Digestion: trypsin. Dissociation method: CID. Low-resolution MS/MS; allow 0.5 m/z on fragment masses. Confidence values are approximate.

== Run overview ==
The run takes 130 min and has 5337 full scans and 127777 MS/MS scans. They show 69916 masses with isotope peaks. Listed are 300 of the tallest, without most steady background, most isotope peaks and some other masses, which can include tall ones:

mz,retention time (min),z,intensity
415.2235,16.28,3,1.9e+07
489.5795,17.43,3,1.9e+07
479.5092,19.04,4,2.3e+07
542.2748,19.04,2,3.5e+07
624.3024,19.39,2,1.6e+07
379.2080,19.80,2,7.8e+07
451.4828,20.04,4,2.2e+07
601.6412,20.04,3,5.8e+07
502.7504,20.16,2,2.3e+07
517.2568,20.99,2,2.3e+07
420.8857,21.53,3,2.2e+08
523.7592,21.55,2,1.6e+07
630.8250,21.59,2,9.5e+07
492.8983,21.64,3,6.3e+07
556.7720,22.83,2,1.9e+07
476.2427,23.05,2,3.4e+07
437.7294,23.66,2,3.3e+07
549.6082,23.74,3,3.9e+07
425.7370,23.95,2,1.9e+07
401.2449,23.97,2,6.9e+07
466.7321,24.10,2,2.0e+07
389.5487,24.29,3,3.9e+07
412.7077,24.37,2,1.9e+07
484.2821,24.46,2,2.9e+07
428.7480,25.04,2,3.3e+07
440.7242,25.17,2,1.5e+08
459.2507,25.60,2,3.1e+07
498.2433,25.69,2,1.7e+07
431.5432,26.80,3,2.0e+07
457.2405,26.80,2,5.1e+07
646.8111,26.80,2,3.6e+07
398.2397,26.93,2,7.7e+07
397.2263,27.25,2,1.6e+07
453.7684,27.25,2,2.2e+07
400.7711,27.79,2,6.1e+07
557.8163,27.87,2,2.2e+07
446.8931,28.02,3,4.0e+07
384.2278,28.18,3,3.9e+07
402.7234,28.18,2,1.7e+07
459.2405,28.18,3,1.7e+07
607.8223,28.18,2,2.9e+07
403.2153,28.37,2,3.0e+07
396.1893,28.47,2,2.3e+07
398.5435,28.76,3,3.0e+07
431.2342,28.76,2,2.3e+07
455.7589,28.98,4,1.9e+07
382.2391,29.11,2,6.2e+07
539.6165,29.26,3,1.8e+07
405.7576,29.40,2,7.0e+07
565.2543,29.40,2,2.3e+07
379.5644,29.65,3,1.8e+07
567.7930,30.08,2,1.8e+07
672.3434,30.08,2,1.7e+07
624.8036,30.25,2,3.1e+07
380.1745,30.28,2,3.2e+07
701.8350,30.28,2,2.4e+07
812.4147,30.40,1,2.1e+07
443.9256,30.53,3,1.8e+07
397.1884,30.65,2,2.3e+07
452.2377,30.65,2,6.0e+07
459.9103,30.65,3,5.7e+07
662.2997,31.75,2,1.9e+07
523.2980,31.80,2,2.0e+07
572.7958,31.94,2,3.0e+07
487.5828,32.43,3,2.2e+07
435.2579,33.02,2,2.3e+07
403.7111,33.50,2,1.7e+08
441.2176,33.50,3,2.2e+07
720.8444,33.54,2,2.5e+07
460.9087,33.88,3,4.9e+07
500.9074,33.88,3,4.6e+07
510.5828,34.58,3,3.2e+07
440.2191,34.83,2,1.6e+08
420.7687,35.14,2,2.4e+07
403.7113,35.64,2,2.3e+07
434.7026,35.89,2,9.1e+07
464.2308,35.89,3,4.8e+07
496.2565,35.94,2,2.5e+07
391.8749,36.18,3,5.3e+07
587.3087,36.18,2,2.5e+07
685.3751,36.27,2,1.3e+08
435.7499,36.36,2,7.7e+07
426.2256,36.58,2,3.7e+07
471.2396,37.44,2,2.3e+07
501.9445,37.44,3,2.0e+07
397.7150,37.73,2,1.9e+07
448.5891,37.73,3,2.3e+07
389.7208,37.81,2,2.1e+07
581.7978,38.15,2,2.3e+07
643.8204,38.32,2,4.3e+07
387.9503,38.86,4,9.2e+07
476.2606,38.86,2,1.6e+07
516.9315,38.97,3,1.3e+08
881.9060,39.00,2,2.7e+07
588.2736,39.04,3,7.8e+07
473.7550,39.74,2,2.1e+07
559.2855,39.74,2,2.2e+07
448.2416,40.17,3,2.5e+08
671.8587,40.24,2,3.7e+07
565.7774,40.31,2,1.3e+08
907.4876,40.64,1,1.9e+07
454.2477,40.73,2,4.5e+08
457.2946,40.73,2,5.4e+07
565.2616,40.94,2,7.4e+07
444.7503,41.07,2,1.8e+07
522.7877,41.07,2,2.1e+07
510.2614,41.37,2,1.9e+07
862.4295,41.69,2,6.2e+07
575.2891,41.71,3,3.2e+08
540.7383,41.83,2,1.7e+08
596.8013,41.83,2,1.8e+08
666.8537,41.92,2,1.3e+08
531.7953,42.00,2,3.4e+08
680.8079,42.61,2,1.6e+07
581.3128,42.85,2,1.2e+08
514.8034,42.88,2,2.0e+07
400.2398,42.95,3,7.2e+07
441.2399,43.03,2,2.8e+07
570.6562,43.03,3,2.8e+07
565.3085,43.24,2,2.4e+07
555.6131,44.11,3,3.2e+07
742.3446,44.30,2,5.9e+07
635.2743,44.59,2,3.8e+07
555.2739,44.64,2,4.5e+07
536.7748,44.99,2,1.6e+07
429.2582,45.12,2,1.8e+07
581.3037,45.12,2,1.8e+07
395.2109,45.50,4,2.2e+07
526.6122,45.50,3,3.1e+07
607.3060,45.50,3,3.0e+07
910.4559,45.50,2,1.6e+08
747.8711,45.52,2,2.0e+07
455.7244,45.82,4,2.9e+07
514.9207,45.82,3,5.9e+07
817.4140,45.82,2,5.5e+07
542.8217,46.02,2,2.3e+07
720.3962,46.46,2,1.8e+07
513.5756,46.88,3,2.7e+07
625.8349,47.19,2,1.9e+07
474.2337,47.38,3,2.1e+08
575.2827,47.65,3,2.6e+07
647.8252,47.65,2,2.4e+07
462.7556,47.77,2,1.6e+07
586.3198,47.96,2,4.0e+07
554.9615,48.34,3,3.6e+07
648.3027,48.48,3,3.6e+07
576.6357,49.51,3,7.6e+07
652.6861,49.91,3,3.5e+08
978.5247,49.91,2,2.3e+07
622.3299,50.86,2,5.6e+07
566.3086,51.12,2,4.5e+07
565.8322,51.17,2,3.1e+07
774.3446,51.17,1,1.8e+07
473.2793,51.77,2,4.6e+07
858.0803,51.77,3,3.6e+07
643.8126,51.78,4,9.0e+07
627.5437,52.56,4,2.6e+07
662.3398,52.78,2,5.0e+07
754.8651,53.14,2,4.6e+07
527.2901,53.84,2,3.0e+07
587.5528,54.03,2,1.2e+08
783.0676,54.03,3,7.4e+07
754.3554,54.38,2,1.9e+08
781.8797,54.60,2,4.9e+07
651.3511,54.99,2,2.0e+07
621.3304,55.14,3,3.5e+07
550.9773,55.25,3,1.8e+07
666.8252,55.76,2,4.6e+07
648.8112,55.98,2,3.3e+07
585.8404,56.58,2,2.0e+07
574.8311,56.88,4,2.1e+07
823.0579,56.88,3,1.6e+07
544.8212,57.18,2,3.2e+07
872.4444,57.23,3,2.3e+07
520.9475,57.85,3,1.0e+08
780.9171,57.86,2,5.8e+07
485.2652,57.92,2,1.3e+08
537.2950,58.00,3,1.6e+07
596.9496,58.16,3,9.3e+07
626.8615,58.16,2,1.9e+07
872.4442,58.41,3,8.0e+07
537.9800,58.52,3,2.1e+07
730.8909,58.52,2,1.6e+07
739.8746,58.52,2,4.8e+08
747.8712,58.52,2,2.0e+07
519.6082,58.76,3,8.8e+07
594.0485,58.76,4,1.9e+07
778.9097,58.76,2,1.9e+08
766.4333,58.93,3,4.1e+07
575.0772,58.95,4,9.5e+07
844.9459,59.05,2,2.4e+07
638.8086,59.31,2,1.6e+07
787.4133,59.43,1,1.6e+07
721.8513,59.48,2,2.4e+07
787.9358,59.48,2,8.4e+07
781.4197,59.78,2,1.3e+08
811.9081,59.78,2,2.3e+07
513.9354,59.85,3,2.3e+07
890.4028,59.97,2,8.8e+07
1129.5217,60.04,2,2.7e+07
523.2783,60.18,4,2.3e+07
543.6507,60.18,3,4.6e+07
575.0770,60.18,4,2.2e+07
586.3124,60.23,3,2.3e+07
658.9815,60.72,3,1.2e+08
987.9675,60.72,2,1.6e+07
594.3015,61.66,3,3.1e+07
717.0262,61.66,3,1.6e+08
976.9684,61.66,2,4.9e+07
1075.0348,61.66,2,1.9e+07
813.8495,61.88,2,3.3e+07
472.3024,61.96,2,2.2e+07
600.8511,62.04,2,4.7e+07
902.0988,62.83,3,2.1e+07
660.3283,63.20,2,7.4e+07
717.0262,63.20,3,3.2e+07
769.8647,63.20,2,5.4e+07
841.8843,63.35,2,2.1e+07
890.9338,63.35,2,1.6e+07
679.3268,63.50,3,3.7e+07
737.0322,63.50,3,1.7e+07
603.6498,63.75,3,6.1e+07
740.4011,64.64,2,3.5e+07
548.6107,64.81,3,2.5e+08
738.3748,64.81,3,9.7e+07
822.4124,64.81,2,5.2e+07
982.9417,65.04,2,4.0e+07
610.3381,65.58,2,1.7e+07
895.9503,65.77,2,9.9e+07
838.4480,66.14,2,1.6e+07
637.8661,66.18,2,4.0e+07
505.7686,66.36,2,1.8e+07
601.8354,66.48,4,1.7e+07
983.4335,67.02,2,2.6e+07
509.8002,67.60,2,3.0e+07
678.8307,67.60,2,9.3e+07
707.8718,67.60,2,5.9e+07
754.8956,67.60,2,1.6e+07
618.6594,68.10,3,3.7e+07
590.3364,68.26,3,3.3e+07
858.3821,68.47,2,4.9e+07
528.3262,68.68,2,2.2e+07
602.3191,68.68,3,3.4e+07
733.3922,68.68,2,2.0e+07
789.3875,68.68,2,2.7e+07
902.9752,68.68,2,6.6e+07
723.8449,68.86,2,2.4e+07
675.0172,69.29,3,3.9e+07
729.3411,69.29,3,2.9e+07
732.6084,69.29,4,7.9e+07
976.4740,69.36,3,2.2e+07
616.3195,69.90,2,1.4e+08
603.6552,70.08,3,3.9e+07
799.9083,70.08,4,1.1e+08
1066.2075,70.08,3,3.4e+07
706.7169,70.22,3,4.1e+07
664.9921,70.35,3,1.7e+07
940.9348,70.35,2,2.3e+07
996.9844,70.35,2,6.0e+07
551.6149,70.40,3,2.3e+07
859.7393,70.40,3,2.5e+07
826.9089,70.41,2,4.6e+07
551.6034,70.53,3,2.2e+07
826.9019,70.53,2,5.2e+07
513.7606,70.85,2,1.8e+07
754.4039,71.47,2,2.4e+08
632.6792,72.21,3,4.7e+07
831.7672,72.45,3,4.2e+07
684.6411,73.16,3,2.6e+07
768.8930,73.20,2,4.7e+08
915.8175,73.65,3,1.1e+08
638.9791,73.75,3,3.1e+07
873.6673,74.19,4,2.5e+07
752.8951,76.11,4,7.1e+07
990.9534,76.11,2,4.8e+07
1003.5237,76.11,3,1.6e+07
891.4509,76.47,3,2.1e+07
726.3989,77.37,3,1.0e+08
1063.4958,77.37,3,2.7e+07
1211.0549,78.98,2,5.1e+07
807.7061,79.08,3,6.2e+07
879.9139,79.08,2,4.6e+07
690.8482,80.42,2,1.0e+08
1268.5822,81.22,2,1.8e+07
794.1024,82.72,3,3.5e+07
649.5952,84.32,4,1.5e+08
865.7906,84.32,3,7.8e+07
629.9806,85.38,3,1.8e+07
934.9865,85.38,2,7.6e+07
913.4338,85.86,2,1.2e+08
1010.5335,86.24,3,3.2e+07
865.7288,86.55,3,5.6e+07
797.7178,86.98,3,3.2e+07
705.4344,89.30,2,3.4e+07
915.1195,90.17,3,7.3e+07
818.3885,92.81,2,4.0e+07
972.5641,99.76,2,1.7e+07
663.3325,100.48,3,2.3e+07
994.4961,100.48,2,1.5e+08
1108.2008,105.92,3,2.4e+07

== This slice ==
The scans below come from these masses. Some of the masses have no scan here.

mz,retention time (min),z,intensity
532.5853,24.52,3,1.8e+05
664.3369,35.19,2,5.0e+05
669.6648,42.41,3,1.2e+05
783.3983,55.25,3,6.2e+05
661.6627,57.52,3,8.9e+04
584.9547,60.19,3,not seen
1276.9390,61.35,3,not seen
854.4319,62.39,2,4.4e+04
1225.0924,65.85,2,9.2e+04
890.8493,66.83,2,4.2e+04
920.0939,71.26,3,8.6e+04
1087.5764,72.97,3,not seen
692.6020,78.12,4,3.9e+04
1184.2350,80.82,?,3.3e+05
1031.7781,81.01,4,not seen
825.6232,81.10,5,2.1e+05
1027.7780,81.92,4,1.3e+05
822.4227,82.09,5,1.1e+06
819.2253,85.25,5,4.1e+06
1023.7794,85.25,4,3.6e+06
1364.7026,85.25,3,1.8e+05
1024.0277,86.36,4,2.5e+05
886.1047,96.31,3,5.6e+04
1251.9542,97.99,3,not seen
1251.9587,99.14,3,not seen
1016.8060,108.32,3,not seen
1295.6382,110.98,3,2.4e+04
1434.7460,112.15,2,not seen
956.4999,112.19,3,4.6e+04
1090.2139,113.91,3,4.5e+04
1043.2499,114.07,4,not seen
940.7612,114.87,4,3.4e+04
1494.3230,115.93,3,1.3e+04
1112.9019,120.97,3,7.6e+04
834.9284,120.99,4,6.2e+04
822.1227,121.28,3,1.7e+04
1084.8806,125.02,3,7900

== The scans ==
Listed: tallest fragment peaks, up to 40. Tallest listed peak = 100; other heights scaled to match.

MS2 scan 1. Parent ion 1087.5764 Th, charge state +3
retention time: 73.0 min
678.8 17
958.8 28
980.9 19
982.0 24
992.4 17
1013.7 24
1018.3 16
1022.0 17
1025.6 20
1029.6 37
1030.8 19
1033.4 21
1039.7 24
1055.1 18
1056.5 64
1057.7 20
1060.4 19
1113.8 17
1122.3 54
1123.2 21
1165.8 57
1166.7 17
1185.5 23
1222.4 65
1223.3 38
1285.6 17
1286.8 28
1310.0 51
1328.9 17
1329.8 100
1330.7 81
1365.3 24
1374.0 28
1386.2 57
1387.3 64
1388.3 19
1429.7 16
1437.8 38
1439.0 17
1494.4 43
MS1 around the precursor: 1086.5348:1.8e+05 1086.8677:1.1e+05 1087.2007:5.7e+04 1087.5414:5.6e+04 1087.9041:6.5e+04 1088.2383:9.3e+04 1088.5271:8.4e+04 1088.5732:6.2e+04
Interpreted peaks: y10 1056.5, y21^2 1122.3, y22^2 1165.8, y24^2 1310.0, y25^2 1374.0, y26^2 1437.8, y28^3 1025.6, b9 1018.3, y10 13C 1057.7
Assignment: VSTVQQC[Carbamidomethyl]QSPTNYLQGLN[Deamidated]GKPIIAAPVFTK - 65% / VSTVQQC[Carbamidomethyl]QSPTN[Deamidated]YLQGLNGKPIIAAPVFTK - 5%

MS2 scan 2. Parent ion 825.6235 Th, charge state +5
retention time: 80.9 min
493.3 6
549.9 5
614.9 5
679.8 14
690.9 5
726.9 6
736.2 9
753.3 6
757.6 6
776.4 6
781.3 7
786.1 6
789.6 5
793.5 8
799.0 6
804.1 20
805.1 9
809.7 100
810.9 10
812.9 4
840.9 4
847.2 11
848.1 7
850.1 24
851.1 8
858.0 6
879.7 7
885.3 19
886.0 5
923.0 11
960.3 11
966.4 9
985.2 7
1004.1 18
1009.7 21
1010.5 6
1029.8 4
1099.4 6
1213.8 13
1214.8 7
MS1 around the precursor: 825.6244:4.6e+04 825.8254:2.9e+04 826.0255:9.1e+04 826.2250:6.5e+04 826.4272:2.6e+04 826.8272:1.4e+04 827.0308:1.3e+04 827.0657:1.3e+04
Interpreted peaks: y10^2 614.9, y17^2 1029.8, y21^2 1213.8, y21^3 809.7, y22^3 847.2, y23^3 885.3, y24^3 923.0, y26^3 1009.7, b7 786.1, b9 985.2, b9^2 493.3, b10^2 549.9, b12^2 679.8, b13^2 736.2, b15^2 850.1
Assignment: HLEGM[Oxidation]SDQAIMELNLPTGIPIVYELDQNLKPTKPM[Oxidation]R - 70% / HLEGMSDQAIM[Oxidation]ELNLPTGIPIVYELDQNLKPTKPM[Oxidation]R - 20%

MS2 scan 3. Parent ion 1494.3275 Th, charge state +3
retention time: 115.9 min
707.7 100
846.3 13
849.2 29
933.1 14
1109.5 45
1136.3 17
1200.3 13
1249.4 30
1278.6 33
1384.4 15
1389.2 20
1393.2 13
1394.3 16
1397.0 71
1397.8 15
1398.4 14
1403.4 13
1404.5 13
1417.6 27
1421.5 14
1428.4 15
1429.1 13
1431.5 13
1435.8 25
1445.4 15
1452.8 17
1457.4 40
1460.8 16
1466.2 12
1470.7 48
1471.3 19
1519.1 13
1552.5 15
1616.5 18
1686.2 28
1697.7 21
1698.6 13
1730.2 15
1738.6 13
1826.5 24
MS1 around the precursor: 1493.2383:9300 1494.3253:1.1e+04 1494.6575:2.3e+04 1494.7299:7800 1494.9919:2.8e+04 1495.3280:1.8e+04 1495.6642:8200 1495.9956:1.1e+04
Interpreted peaks: y10 1200.3, y12^2 707.7, y15 1697.7, y19^2 1109.5, y24^2 1389.2, y25^2 1470.7, y26^2 1552.5, y27^2 1616.5, b9 1136.3, b10 1249.4, b20^2 1278.6, y15 13C 1698.6
Assignment: [Acetyl]-ADEEEYEEVIEYYTEETVYEEVPGETITEVYETTTTR - 90%

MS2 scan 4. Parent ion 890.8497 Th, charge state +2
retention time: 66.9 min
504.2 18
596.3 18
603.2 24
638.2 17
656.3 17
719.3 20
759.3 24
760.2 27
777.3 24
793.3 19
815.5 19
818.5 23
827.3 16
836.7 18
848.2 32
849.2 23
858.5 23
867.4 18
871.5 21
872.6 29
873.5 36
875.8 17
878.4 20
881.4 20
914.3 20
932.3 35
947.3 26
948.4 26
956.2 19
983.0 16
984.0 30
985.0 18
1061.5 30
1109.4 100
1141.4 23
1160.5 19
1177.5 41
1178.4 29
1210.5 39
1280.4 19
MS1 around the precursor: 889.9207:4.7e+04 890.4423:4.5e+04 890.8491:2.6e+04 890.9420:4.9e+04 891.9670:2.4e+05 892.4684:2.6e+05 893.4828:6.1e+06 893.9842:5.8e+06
Interpreted peaks: y8 793.3, y9 956.2, y12 1141.4
Assignment: FDFDDGGAYCGGWEGGK - 65%

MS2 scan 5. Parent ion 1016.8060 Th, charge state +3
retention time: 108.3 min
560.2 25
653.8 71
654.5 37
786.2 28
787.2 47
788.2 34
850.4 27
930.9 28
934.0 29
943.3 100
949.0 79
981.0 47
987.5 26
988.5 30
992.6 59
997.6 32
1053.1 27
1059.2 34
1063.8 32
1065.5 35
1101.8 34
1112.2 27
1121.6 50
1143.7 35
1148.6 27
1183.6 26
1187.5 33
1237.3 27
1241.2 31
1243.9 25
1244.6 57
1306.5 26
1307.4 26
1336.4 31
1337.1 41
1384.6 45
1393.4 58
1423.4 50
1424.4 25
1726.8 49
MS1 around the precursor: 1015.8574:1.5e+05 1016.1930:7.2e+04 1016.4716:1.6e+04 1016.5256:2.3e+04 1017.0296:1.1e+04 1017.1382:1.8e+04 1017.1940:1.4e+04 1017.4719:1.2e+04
Interpreted peaks: y13 988.5, y16 1187.5, y17 1244.6, y14 or b25^2 1059.2
Assignment: MSDYNTGGPPPGPPPPAGGGGGAAGAGGGPPPGPPGA - 60%

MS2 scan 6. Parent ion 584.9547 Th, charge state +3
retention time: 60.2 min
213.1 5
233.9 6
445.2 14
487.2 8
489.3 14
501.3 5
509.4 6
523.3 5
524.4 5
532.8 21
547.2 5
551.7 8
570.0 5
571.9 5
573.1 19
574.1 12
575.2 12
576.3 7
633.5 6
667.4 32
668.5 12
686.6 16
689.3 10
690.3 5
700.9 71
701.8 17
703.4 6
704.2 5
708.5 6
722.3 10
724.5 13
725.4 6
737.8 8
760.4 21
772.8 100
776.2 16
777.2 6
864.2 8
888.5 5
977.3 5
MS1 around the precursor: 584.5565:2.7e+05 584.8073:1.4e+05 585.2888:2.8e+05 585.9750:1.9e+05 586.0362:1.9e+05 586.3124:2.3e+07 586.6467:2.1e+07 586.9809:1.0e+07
Interpreted peaks: y2 233.9, y5 487.2, y7 689.3, y8 776.2, y9^2 445.2, y14^2 703.4, b8 864.2, b9 977.3, b9^2 489.3, b10^2 532.8, b15^2 760.4, y15-H2O^2 737.8, y7 13C 690.3, y8 13C 777.2
Assignment: IFSENICGLSDSPGVSK - 99%

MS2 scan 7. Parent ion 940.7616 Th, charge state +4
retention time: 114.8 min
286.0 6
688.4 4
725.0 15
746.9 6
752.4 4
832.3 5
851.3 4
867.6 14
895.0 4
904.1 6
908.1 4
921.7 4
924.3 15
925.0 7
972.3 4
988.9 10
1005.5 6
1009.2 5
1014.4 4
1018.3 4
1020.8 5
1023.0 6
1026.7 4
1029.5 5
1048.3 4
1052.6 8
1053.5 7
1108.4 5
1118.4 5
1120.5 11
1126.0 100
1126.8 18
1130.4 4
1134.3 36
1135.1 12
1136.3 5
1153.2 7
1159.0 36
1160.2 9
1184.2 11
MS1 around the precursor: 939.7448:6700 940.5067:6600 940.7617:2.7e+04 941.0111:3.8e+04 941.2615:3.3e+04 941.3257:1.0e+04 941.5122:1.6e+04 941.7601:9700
Interpreted peaks: y13^2 725.0, y15^2 867.6, y16^2 924.3, y17^2 988.9, y18^2 1052.6, y19^2 1134.3, y21^3 832.3, y28^3 1126.0, y29^3 1159.0, b2 286.0, b12^2 746.9
Assignment: VWVPMKPYYTQVYQEIWVGVGLMSLIVYKIR at M+1 - 90%

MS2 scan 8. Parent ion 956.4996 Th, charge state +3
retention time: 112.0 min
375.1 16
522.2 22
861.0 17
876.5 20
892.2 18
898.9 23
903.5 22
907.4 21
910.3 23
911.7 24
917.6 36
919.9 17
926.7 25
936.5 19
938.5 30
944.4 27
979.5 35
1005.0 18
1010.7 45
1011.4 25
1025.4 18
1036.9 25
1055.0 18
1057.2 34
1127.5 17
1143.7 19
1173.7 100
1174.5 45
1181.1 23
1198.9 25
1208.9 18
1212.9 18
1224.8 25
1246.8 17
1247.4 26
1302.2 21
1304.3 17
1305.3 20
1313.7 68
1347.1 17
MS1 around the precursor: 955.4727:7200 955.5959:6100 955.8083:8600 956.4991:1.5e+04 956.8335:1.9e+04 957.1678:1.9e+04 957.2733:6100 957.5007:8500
Interpreted peaks: y3 375.1, y4 522.2, y23^2 1313.7, b10 1127.5, b21^2 1173.7, b22^2 1247.4, b24^2 1347.1, y16-H2O^2 926.7
Assignment: LQPNLYVVAELFTGSEELDNIFVTR - 60%

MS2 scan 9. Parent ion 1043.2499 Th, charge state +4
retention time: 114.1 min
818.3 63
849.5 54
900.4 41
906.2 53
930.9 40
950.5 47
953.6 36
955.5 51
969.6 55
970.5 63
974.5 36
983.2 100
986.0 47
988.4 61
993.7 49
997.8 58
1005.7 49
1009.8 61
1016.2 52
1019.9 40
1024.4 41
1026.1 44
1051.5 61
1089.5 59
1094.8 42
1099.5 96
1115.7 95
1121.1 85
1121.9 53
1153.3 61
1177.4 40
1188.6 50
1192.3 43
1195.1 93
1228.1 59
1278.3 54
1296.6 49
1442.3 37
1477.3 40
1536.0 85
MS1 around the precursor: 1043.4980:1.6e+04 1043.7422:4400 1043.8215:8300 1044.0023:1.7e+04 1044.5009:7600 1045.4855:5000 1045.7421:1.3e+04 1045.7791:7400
Interpreted peaks: y7 818.3, y9 988.4, b8 950.5, b19^2 1051.5, b26^2 1442.3
Assignment: WRPPDQIGAAGLDGYVLEYCFEGTEDWIVANTDLIDK - 60%

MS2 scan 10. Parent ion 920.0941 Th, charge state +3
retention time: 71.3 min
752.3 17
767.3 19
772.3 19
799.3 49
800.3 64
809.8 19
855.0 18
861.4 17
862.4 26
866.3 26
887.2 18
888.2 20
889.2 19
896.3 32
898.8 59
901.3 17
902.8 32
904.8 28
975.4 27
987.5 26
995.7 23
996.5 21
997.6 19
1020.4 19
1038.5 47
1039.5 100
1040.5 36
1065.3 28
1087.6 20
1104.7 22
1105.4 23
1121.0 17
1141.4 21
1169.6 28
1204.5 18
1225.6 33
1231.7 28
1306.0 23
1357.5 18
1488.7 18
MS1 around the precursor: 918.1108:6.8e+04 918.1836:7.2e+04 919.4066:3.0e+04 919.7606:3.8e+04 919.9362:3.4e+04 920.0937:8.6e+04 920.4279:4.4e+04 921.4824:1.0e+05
Interpreted peaks: y6 767.3, y7 896.3, y9 1141.4, y11 1357.5, y13^2 809.8, y18^2 1065.3, b17^2 866.3, b21^2 1105.4, b22^2 1169.6, b24^2 1306.0
Assignment: SSAAQAIHPGYGFLSENMEFAELC[Carbamidomethyl]K at M+1 - 70%

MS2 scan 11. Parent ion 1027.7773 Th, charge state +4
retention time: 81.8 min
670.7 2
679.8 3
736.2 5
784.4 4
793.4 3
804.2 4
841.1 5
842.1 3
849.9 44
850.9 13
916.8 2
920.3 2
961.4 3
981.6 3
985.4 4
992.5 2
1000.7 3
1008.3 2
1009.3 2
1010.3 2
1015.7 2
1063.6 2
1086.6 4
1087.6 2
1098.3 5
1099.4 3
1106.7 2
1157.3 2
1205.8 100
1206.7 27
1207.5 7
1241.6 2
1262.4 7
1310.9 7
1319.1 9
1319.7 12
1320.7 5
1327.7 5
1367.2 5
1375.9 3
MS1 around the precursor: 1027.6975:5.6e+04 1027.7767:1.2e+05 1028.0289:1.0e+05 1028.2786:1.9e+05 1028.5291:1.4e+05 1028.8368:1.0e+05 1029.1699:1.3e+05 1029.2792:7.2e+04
Interpreted peaks: y11 1327.7, y19^2 1106.7, y20^2 1157.3, y21^2 1205.8, y23^2 1319.7, y24^2 1375.9, b9 985.4, b14^2 793.4, b15^2 849.9
Assignment: HLEGM[Oxidation]SDQAIMELNLPTGIPIVYELDQNLKPTKPMR - 75% / HLEGMSDQAIM[Oxidation]ELNLPTGIPIVYELDQNLKPTKPMR - 15%

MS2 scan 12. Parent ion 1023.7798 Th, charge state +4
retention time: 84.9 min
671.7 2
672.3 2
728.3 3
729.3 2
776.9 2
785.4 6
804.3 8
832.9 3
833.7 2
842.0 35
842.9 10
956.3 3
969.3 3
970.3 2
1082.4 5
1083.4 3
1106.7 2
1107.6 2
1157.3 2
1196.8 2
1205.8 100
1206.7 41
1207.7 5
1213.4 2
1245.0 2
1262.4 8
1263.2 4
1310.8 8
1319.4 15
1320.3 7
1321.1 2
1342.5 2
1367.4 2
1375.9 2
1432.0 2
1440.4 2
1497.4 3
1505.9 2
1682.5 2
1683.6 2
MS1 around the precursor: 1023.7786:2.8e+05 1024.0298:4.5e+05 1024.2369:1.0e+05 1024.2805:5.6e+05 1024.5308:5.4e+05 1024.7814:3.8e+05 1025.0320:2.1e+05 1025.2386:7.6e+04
Interpreted peaks: y19^2 1106.7, y21^2 1205.8, y21^3 804.3, y23^2 1319.4, y24^2 1375.9, b9 969.3, b10 1082.4, b11 1213.4, b12 1342.5, b13^2 728.3, b15^2 or y22^3 842.0, b9 13C 970.3, b10 13C 1083.4
Assignment: HLEGMSDQAIMELNLPTGIPIVYELDQNLKPTKPMR - 90%

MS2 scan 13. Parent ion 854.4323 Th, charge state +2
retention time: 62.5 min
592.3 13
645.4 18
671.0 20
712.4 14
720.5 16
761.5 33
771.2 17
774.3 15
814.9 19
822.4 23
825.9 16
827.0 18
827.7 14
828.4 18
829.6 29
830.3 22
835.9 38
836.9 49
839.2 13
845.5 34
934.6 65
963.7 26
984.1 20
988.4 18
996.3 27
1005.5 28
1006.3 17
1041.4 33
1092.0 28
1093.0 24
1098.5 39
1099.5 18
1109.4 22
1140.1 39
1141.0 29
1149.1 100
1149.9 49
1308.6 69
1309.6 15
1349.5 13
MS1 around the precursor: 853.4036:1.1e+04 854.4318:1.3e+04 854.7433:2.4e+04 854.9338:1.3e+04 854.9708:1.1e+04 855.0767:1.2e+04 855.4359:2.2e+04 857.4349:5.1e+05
Interpreted peaks: y7 645.4, y10 996.3, y11 1109.4, b6 712.4, b13 1349.5, precursor-H2O^2 845.5
Assignment: QLEDIISTYGSAASPR - 90%

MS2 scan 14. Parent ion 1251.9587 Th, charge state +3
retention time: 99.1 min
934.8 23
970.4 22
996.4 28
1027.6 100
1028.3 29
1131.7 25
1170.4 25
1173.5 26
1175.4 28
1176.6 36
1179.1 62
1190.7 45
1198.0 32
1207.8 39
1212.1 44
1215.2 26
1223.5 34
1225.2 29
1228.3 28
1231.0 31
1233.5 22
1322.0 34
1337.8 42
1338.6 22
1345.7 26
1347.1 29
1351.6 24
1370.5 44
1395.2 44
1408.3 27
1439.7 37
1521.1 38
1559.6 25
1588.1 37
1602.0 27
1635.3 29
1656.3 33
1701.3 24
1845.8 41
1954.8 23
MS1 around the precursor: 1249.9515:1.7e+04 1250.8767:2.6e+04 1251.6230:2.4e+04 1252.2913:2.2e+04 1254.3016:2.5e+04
Interpreted peaks: y9 970.4, y10 1027.6, y11 1190.7, y22^2 1179.1, y27^2 1408.3, y11-NH3 1173.5, b31-H2O^2 1602.0
Assignment: LNALNGLLEGSNSLSC[Carbamidomethyl]VSSELTDTSYGPNLLEGLSK at M+1 - 55%

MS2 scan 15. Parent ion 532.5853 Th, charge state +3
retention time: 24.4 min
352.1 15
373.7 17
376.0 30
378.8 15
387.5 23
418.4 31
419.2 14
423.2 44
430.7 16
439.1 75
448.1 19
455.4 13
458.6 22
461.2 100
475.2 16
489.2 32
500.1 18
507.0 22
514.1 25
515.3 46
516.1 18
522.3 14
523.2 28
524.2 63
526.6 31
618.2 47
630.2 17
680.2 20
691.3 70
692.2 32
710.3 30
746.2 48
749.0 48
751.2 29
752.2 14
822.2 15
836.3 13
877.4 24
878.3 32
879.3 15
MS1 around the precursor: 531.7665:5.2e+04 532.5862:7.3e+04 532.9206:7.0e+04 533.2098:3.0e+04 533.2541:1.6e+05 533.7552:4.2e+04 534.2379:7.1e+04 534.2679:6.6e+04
Interpreted peaks: y5 680.2, y6 751.2, y7 822.2, y12^2 691.3, y12^3 461.2, y13^2 749.0, b6^2 352.1, b8^2 423.2, b7-H2O^2 378.8, precursor-H2O^3 526.6, y6 13C 752.2
Assignment: VDTHIHAAAC[Carbamidomethyl]MNQK - 99%

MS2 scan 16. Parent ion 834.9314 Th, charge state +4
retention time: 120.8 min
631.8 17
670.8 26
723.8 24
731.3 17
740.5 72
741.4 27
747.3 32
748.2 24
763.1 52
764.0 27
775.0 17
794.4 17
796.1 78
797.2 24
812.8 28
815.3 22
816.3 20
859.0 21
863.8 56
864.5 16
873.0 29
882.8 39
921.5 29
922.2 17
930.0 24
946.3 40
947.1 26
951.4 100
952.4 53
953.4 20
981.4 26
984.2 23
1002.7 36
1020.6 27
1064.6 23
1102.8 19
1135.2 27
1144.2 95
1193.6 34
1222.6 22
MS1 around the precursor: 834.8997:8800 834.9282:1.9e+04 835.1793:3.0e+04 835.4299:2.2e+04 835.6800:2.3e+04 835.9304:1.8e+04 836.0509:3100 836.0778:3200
Interpreted peaks: y7 747.3, y9 951.4, y14^2 740.5, y18^2 946.3, y19^2 981.4, y21^2 1102.8, b8 1020.6, b15^2 873.0, b16^2 930.0, b20^2 1144.2, b21^2 1193.6, b15-H2O^2 863.8, b20-H2O^2 1135.2, y9 13C 952.4
Assignment: QFEMEELILELAAQVLEDKGVGFGLVDSEK - 90%

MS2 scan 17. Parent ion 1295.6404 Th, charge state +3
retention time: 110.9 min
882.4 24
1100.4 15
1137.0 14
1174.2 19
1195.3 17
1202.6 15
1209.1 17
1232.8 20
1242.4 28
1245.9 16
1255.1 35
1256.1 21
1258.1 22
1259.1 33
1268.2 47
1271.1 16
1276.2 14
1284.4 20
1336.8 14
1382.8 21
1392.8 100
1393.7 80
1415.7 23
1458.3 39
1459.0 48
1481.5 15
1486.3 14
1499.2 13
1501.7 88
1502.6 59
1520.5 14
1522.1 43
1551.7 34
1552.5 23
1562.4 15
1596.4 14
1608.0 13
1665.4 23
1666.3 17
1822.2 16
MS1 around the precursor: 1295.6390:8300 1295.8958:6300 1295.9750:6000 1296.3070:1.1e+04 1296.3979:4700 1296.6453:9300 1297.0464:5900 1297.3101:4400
Interpreted peaks: y25^2 1392.8, y26^2 1458.3, y27^2 1501.7, y28^2 1551.7, y29^2 1608.0, y30^2 1665.4, y33^2 1822.2, b8 882.4, b10 1100.4
Assignment: LQAIEDLVSMPDIFMDTSYAIAMHFNLSTSQVPAK at M+1 - 60%

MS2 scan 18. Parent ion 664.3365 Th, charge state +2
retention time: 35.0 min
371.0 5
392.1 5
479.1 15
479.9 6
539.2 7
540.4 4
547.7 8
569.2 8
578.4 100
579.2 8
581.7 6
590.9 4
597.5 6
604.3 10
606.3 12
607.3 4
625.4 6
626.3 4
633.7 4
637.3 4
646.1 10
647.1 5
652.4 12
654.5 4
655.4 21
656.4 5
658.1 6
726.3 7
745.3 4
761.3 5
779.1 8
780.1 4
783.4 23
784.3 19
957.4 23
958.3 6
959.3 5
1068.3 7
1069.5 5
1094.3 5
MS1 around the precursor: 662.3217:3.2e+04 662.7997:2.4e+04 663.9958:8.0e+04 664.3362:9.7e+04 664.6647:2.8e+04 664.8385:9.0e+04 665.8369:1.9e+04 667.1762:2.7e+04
Interpreted peaks: y9 957.4, y9^2 479.1, b7 745.3, b10 1068.3, b5-H2O 539.2, precursor-H2O^2 655.4, y9 13C 958.3, b10 13C 1069.5
Assignment: RDVEGMGPPEIK - 90%

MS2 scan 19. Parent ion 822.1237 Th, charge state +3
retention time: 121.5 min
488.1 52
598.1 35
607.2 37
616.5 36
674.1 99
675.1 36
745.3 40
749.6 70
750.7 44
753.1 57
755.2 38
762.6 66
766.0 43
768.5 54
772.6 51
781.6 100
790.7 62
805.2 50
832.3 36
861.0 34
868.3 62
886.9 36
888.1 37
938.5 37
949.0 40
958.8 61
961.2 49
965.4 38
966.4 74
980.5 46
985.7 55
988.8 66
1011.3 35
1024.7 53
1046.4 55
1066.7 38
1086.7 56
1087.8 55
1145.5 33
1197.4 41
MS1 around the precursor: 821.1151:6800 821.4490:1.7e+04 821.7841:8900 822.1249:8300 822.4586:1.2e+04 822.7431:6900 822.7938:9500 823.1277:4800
Interpreted peaks: y4 488.1, y5 674.1, y6 745.3, y7 832.3, b9 965.4, b15^2 781.6, b19^2 988.8, b20^2 1024.7, b22^2 1145.5, b14^2 or b7 753.1, y5 13C 675.1
Assignment: WLIEGGPLVVLLDVGASAWALER - 90%

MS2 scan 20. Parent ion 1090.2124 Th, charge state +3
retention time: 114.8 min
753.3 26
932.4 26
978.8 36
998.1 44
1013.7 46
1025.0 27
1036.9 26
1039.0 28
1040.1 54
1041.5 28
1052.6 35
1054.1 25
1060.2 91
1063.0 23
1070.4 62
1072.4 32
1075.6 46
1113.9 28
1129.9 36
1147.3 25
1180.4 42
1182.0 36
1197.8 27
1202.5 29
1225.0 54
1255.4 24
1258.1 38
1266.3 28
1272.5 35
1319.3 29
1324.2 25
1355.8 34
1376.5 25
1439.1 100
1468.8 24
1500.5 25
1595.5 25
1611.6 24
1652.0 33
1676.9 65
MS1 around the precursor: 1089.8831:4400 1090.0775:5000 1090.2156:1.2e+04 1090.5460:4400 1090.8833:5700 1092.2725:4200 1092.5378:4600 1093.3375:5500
Interpreted peaks: none
Assignment: unknown

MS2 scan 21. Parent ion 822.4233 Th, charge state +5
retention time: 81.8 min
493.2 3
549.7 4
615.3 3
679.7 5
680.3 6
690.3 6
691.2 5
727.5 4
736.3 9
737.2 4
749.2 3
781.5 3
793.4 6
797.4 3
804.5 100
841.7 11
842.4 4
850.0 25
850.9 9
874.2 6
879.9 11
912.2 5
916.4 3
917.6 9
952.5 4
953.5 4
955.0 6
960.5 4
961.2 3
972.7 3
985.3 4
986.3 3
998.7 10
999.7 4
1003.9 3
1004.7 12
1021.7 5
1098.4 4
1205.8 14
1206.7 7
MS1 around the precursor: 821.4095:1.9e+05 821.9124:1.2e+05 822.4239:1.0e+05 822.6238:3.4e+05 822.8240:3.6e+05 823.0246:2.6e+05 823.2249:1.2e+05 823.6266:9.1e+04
Against scan 12, the neutral mass is about 15.99 Da heavier. Recurring here: scan 12's y21^2 and y21^3. Shifted by that mass, divided by the ion's charge: that scan's b9 to 985.3, b13^2 to 736.3.
Interpreted peaks: y17^2 1021.7, y21^2 1205.8, y21^3 804.5, y23^3 879.9, y24^3 917.6, b9 985.3, b13^2 736.3, b14^2 793.4, b15^2 850.0, b9 13C 986.3
Assignment: HLEGM[Oxidation]SDQAIMELNLPTGIPIVYELDQNLKPTKPMR - 85%

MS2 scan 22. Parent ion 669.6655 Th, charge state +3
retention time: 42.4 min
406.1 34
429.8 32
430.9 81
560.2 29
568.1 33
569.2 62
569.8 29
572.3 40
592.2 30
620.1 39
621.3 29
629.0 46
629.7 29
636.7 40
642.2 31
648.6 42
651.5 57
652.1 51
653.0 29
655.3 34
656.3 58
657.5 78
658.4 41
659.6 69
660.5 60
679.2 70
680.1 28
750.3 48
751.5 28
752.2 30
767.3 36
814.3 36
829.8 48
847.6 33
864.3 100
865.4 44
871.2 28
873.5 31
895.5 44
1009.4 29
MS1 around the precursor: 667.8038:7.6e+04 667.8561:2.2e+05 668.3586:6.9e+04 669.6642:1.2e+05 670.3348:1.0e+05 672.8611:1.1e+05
Interpreted peaks: y4 406.1, y6 592.2, y7 679.2, y8 750.3, y9 864.3, b8 814.3, b11^2 572.3, b12^2 629.7, b15^2 752.2, b17^2 829.8, b18^2 895.5, y7 13C 680.1, y9 13C 865.4
Assignment: GDKTNQGISELNASSVGMAK - 90%

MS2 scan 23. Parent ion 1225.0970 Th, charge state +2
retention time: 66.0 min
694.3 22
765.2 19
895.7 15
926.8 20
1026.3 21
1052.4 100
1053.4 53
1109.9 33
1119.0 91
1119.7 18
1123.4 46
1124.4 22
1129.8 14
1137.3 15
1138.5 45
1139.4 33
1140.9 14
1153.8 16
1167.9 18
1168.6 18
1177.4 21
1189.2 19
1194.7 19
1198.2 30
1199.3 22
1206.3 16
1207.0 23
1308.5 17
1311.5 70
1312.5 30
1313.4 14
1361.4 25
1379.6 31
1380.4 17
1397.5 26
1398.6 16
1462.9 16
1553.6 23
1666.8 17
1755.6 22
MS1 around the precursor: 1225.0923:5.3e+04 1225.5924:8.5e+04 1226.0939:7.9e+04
Interpreted peaks: y7 694.3, y8 765.2, y11 1052.4, y12 1123.4, y14 1311.5, y16 1553.6, y23^2 1119.0, b11 1138.5, b14 1397.5, y23-H2O^2 1109.9, b13-H2O 1308.5, b14-H2O 1379.6, b17-H2O 1666.8, y11 13C 1053.4, y12 13C 1124.4, b11 13C 1139.4, y14 13C 1312.5, b14-H2O 13C 1380.4, b14 13C 1398.6
Assignment: VIPAADLSEQ[Deamidated]ISTAGTEASGTGNMK - 80%

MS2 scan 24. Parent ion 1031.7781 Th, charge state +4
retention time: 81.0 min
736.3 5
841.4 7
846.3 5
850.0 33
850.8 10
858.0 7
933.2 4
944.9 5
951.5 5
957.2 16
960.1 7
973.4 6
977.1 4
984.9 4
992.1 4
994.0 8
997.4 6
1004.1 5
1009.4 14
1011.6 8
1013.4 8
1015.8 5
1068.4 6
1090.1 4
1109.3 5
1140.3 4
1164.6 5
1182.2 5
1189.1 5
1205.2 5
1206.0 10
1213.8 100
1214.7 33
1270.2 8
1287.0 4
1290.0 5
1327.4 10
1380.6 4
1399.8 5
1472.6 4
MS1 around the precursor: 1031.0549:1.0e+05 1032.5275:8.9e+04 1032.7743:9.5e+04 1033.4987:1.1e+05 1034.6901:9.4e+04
Interpreted peaks: y21^2 1213.8, y23^2 1327.4, b15^2 850.0
Assignment: HLEGMSDQAIM[Oxidation]ELNLPTGIPIVYELDQNLKPTKPM[Oxidation]R - 30% / HLEGM[Oxidation]SDQAIMELNLPTGIPIVYELDQNLKPTKPM[Oxidation]R - 25%

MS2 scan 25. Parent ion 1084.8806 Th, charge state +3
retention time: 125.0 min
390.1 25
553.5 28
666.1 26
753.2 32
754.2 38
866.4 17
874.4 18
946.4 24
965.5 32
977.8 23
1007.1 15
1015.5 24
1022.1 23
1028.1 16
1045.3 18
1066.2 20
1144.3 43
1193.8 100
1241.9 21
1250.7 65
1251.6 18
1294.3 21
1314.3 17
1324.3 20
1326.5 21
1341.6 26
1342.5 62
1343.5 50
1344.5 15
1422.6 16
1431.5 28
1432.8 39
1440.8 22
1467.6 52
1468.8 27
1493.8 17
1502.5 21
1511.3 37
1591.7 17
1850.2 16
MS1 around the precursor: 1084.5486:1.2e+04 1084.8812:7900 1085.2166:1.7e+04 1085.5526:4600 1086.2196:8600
Interpreted peaks: y4 390.1, y6 666.1, y7 753.2, y8 866.4, y9 965.5, y23^2 1250.7, y24^2 1324.3, b11 1342.5, b20^2 1144.3, b21^2 1193.8, b25^2 1431.5, b26^2 1467.6, y18-H2O^2 946.4, b25-H2O^2 or b12-NH3 1422.6, b11 13C 1343.5
Assignment: MTQIMFETFNVPAMYVAIQAVLSLYASGR at M+1 - 45% / MTQ[Deamidated]IMFETFNVPAMYVAIQAVLSLYASGR - 30% / MTQIMFETFN[Deamidated]VPAMYVAIQAVLSLYASGR - 10%

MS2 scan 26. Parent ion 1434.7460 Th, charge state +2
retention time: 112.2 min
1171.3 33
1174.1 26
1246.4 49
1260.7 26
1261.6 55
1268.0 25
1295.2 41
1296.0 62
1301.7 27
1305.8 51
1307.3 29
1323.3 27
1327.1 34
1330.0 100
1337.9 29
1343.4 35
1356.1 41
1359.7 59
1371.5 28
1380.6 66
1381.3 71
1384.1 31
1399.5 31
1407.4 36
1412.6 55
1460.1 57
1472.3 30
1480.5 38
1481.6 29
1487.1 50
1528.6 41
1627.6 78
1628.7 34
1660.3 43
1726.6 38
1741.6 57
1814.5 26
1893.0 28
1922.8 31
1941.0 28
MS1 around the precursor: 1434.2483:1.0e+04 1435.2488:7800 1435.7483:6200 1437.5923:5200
Interpreted peaks: y13 1480.5, y14 1627.6, y17 1941.0, y13 13C 1481.6, y14 13C 1628.7
Assignment: LQPNLYVVAELFTGSEELDNIFVTR at M+1 - 45% / LQPNLYVVAELFTGSEELDN[Deamidated]IFVTR - 10%

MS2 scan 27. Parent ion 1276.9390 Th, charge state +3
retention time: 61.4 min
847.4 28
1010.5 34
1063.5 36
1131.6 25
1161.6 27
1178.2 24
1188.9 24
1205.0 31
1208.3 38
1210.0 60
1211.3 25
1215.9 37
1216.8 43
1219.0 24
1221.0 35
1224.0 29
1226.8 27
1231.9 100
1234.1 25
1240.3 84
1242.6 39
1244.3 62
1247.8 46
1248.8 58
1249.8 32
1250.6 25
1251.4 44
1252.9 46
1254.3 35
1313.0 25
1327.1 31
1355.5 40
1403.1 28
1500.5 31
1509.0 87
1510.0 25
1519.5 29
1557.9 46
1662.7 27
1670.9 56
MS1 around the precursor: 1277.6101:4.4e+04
Interpreted peaks: y9 847.4, y11 1063.5, y29^2 1509.0, y37^3 1247.8, b30^2 1519.5, b33^2 1662.7
Assignment: SGGASEPLLPHQPSLETQLYC[Carbamidomethyl]GQAEGGSEGPSTSGTLK at M+1 - 30% / SGGASEPLLPHQPSLETQLYC[Carbamidomethyl]GQ[Deamidated]AEGGSEGPSTSGTLK - 10% / SGGASEPLLPHQPSLETQ[Deamidated]LYC[Carbamidomethyl]GQAEGGSEGPSTSGTLK - 10% / SGGASEPLLPHQ[Deamidated]PSLETQLYC[Carbamidomethyl]GQAEGGSEGPSTSGTLK - 5%

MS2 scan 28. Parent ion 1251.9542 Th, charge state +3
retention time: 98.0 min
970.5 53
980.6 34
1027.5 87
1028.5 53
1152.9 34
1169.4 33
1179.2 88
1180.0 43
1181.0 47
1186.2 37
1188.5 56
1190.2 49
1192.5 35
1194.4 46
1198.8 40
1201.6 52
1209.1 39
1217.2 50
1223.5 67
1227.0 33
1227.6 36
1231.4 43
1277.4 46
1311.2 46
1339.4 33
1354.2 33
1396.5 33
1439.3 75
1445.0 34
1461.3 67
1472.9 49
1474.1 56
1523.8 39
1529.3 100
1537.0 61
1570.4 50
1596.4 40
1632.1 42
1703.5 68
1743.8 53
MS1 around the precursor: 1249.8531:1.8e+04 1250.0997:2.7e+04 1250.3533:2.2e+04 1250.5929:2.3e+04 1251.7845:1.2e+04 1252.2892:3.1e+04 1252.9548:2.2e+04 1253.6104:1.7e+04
Interpreted peaks: y9 970.5, y10 1027.5, y12 1277.4, y28^2 1472.9, y29^2 1529.3, b14 1396.5, b33^2 1703.5, y10 13C 1028.5
Assignment: LNALNGLLEGSNSLSC[Carbamidomethyl]VSSELTDTSYGPNLLEGLSK at M+1 - 25% / LNALN[Deamidated]GLLEGSNSLSC[Carbamidomethyl]VSSELTDTSYGPNLLEGLSK - 25%

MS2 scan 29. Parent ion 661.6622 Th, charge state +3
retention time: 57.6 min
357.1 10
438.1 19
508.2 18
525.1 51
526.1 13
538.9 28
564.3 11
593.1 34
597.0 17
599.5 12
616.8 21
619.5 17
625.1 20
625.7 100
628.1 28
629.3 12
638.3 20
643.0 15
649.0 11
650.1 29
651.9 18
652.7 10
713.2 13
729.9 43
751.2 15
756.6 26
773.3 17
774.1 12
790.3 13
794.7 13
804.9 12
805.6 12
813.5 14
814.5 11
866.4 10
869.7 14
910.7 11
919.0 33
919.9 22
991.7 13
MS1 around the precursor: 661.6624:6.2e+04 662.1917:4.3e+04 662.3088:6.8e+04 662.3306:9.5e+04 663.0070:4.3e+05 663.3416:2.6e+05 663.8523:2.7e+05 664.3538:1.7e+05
Interpreted peaks: y3 438.1, y4 525.1, y5 638.3, y6 751.2, y7 866.4, y9^2 564.3, y10^2 599.5, b3 357.1, b11^2 616.8, b13^2 729.9, b14^2 773.3, b16^2 919.0, y4-NH3 508.2, y4 13C 526.1
Assignment: KVEALDEAC[Carbamidomethyl]TDLLSYQK - 99%

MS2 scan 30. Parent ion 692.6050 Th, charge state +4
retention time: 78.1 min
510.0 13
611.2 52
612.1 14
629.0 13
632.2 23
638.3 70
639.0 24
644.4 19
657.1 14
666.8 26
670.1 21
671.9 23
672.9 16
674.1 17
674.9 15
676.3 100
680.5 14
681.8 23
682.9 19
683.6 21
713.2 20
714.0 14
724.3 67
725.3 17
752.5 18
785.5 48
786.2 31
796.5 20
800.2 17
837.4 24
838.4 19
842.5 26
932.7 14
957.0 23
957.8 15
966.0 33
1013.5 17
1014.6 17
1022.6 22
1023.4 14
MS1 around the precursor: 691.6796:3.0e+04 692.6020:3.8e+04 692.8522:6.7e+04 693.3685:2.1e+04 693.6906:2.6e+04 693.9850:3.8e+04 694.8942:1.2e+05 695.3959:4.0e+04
Interpreted peaks: y4 510.0, y5 611.2, y6 724.3, y7 837.4, b17^2 966.0, b18^2 1022.6, y5 13C 612.1, y6 13C 725.3
Assignment: EISVDEKHDFKDGICTLLITEFSK - 85%

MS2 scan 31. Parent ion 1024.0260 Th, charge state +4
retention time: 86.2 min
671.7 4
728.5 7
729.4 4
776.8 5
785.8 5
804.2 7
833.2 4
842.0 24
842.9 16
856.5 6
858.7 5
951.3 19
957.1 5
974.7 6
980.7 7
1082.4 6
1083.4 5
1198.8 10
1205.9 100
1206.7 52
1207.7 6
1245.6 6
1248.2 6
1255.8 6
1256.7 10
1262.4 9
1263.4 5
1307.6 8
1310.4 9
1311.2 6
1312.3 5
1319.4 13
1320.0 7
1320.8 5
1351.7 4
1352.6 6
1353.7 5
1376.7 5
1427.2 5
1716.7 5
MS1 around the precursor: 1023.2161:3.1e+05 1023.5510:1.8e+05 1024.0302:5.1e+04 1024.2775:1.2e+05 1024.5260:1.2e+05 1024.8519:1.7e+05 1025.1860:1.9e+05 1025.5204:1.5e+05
Interpreted peaks: y21^2 1205.9, y23^2 1320.0, b10 1082.4, b12^2 671.7, b13^2 728.5, b15^2 842.0, b23^2 1262.4, b9-H2O 951.3, b10 13C 1083.4
Assignment: HLEGMSDQAIMELNLPTGIPIVYELDQN[Deamidated]LKPTKPMR - 30% / HLEGMSDQAIMELNLPTGIPIVYELDQNLKPTKPMR at M+1 - 20% / HLEGMSDQAIMELNLPTGIPIVYELDQ[Deamidated]NLKPTKPMR - 15% / HLEGMSDQAIMELN[Deamidated]LPTGIPIVYELDQNLKPTKPMR - 15%

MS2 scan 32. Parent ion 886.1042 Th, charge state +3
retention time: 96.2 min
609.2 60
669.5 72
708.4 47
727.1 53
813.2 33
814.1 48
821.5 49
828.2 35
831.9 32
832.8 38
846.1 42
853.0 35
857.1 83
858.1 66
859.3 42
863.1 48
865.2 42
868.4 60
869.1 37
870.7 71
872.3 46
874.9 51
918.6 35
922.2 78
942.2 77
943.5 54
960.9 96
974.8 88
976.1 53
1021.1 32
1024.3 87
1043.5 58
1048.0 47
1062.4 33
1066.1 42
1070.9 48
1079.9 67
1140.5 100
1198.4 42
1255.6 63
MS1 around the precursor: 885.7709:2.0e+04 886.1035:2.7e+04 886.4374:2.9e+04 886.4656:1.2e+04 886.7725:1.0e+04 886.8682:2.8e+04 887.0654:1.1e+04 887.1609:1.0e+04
Interpreted peaks: y5 609.2, y6 708.4, y7 821.5, y11^2 669.5, y12^2 727.1, y15^2 922.2, y19^2 1140.5, b7 813.2, b8 942.2, b16^2 974.8, b17^2 1024.3, b20^2 1198.4
Assignment: NFDPPIEEFNDPYQQLVTTFIK at M+1 - 55% / NFDPPIEEFN[Deamidated]DPYQQLVTTFIK - 20%

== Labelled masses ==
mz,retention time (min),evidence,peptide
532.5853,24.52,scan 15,VDTHIHAAAC[Carbamidomethyl]MNQK
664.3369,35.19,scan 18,RDVEGMGPPEIK
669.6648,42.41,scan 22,GDKTNQGISELNASSVGMAK
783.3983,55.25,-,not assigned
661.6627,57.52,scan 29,KVEALDEAC[Carbamidomethyl]TDLLSYQK
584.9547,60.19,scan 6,IFSENICGLSDSPGVSK
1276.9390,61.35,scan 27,SGGASEPLLPHQPSLETQLYC[Carbamidomethyl]GQAEGGSEGPSTSGTLK at M+1 (only a guess)
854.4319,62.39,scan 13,QLEDIISTYGSAASPR
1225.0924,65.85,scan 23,VIPAADLSEQ[Deamidated]ISTAGTEASGTGNMK (uncertain)
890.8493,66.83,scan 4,FDFDDGGAYCGGWEGGK (uncertain)
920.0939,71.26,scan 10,SSAAQAIHPGYGFLSENMEFAELC[Carbamidomethyl]K at M+1 (uncertain)
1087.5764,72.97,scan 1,VSTVQQC[Carbamidomethyl]QSPTNYLQGLN[Deamidated]GKPIIAAPVFTK (uncertain)
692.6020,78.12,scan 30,EISVDEKHDFKDGICTLLITEFSK
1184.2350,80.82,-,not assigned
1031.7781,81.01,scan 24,HLEGMSDQAIM[Oxidation]ELNLPTGIPIVYELDQNLKPTKPM[Oxidation]R (only a guess)
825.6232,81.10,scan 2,HLEGM[Oxidation]SDQAIMELNLPTGIPIVYELDQNLKPTKPM[Oxidation]R (site uncertain)
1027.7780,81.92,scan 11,HLEGM[Oxidation]SDQAIMELNLPTGIPIVYELDQNLKPTKPMR (site uncertain)
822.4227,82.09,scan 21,HLEGM[Oxidation]SDQAIMELNLPTGIPIVYELDQNLKPTKPMR
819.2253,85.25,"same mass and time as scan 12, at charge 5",HLEGMSDQAIMELNLPTGIPIVYELDQNLKPTKPMR
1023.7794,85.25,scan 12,HLEGMSDQAIMELNLPTGIPIVYELDQNLKPTKPMR
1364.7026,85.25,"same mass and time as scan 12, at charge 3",HLEGMSDQAIMELNLPTGIPIVYELDQNLKPTKPMR
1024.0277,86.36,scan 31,HLEGMSDQAIMELNLPTGIPIVYELDQN[Deamidated]LKPTKPMR (only a guess)
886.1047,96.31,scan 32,NFDPPIEEFNDPYQQLVTTFIK at M+1 (uncertain)
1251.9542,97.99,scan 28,LNALNGLLEGSNSLSC[Carbamidomethyl]VSSELTDTSYGPNLLEGLSK at M+1 (only a guess)
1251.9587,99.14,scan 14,LNALNGLLEGSNSLSC[Carbamidomethyl]VSSELTDTSYGPNLLEGLSK at M+1 (uncertain)
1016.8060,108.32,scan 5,MSDYNTGGPPPGPPPPAGGGGGAAGAGGGPPPGPPGA (uncertain)
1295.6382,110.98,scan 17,LQAIEDLVSMPDIFMDTSYAIAMHFNLSTSQVPAK at M+1 (uncertain)
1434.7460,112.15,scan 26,LQPNLYVVAELFTGSEELDNIFVTR at M+1 (only a guess)
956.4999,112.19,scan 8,LQPNLYVVAELFTGSEELDNIFVTR (uncertain)
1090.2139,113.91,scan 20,not assigned
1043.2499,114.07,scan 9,WRPPDQIGAAGLDGYVLEYCFEGTEDWIVANTDLIDK (uncertain)
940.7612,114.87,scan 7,VWVPMKPYYTQVYQEIWVGVGLMSLIVYKIR at M+1
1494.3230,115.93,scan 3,[Acetyl]-ADEEEYEEVIEYYTEETVYEEVPGETITEVYETTTTR
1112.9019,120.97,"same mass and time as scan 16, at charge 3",QFEMEELILELAAQVLEDKGVGFGLVDSEK
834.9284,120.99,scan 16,QFEMEELILELAAQVLEDKGVGFGLVDSEK
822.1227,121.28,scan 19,WLIEGGPLVVLLDVGASAWALER
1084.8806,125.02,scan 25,MTQIMFETFNVPAMYVAIQAVLSLYASGR at M+1 (only a guess)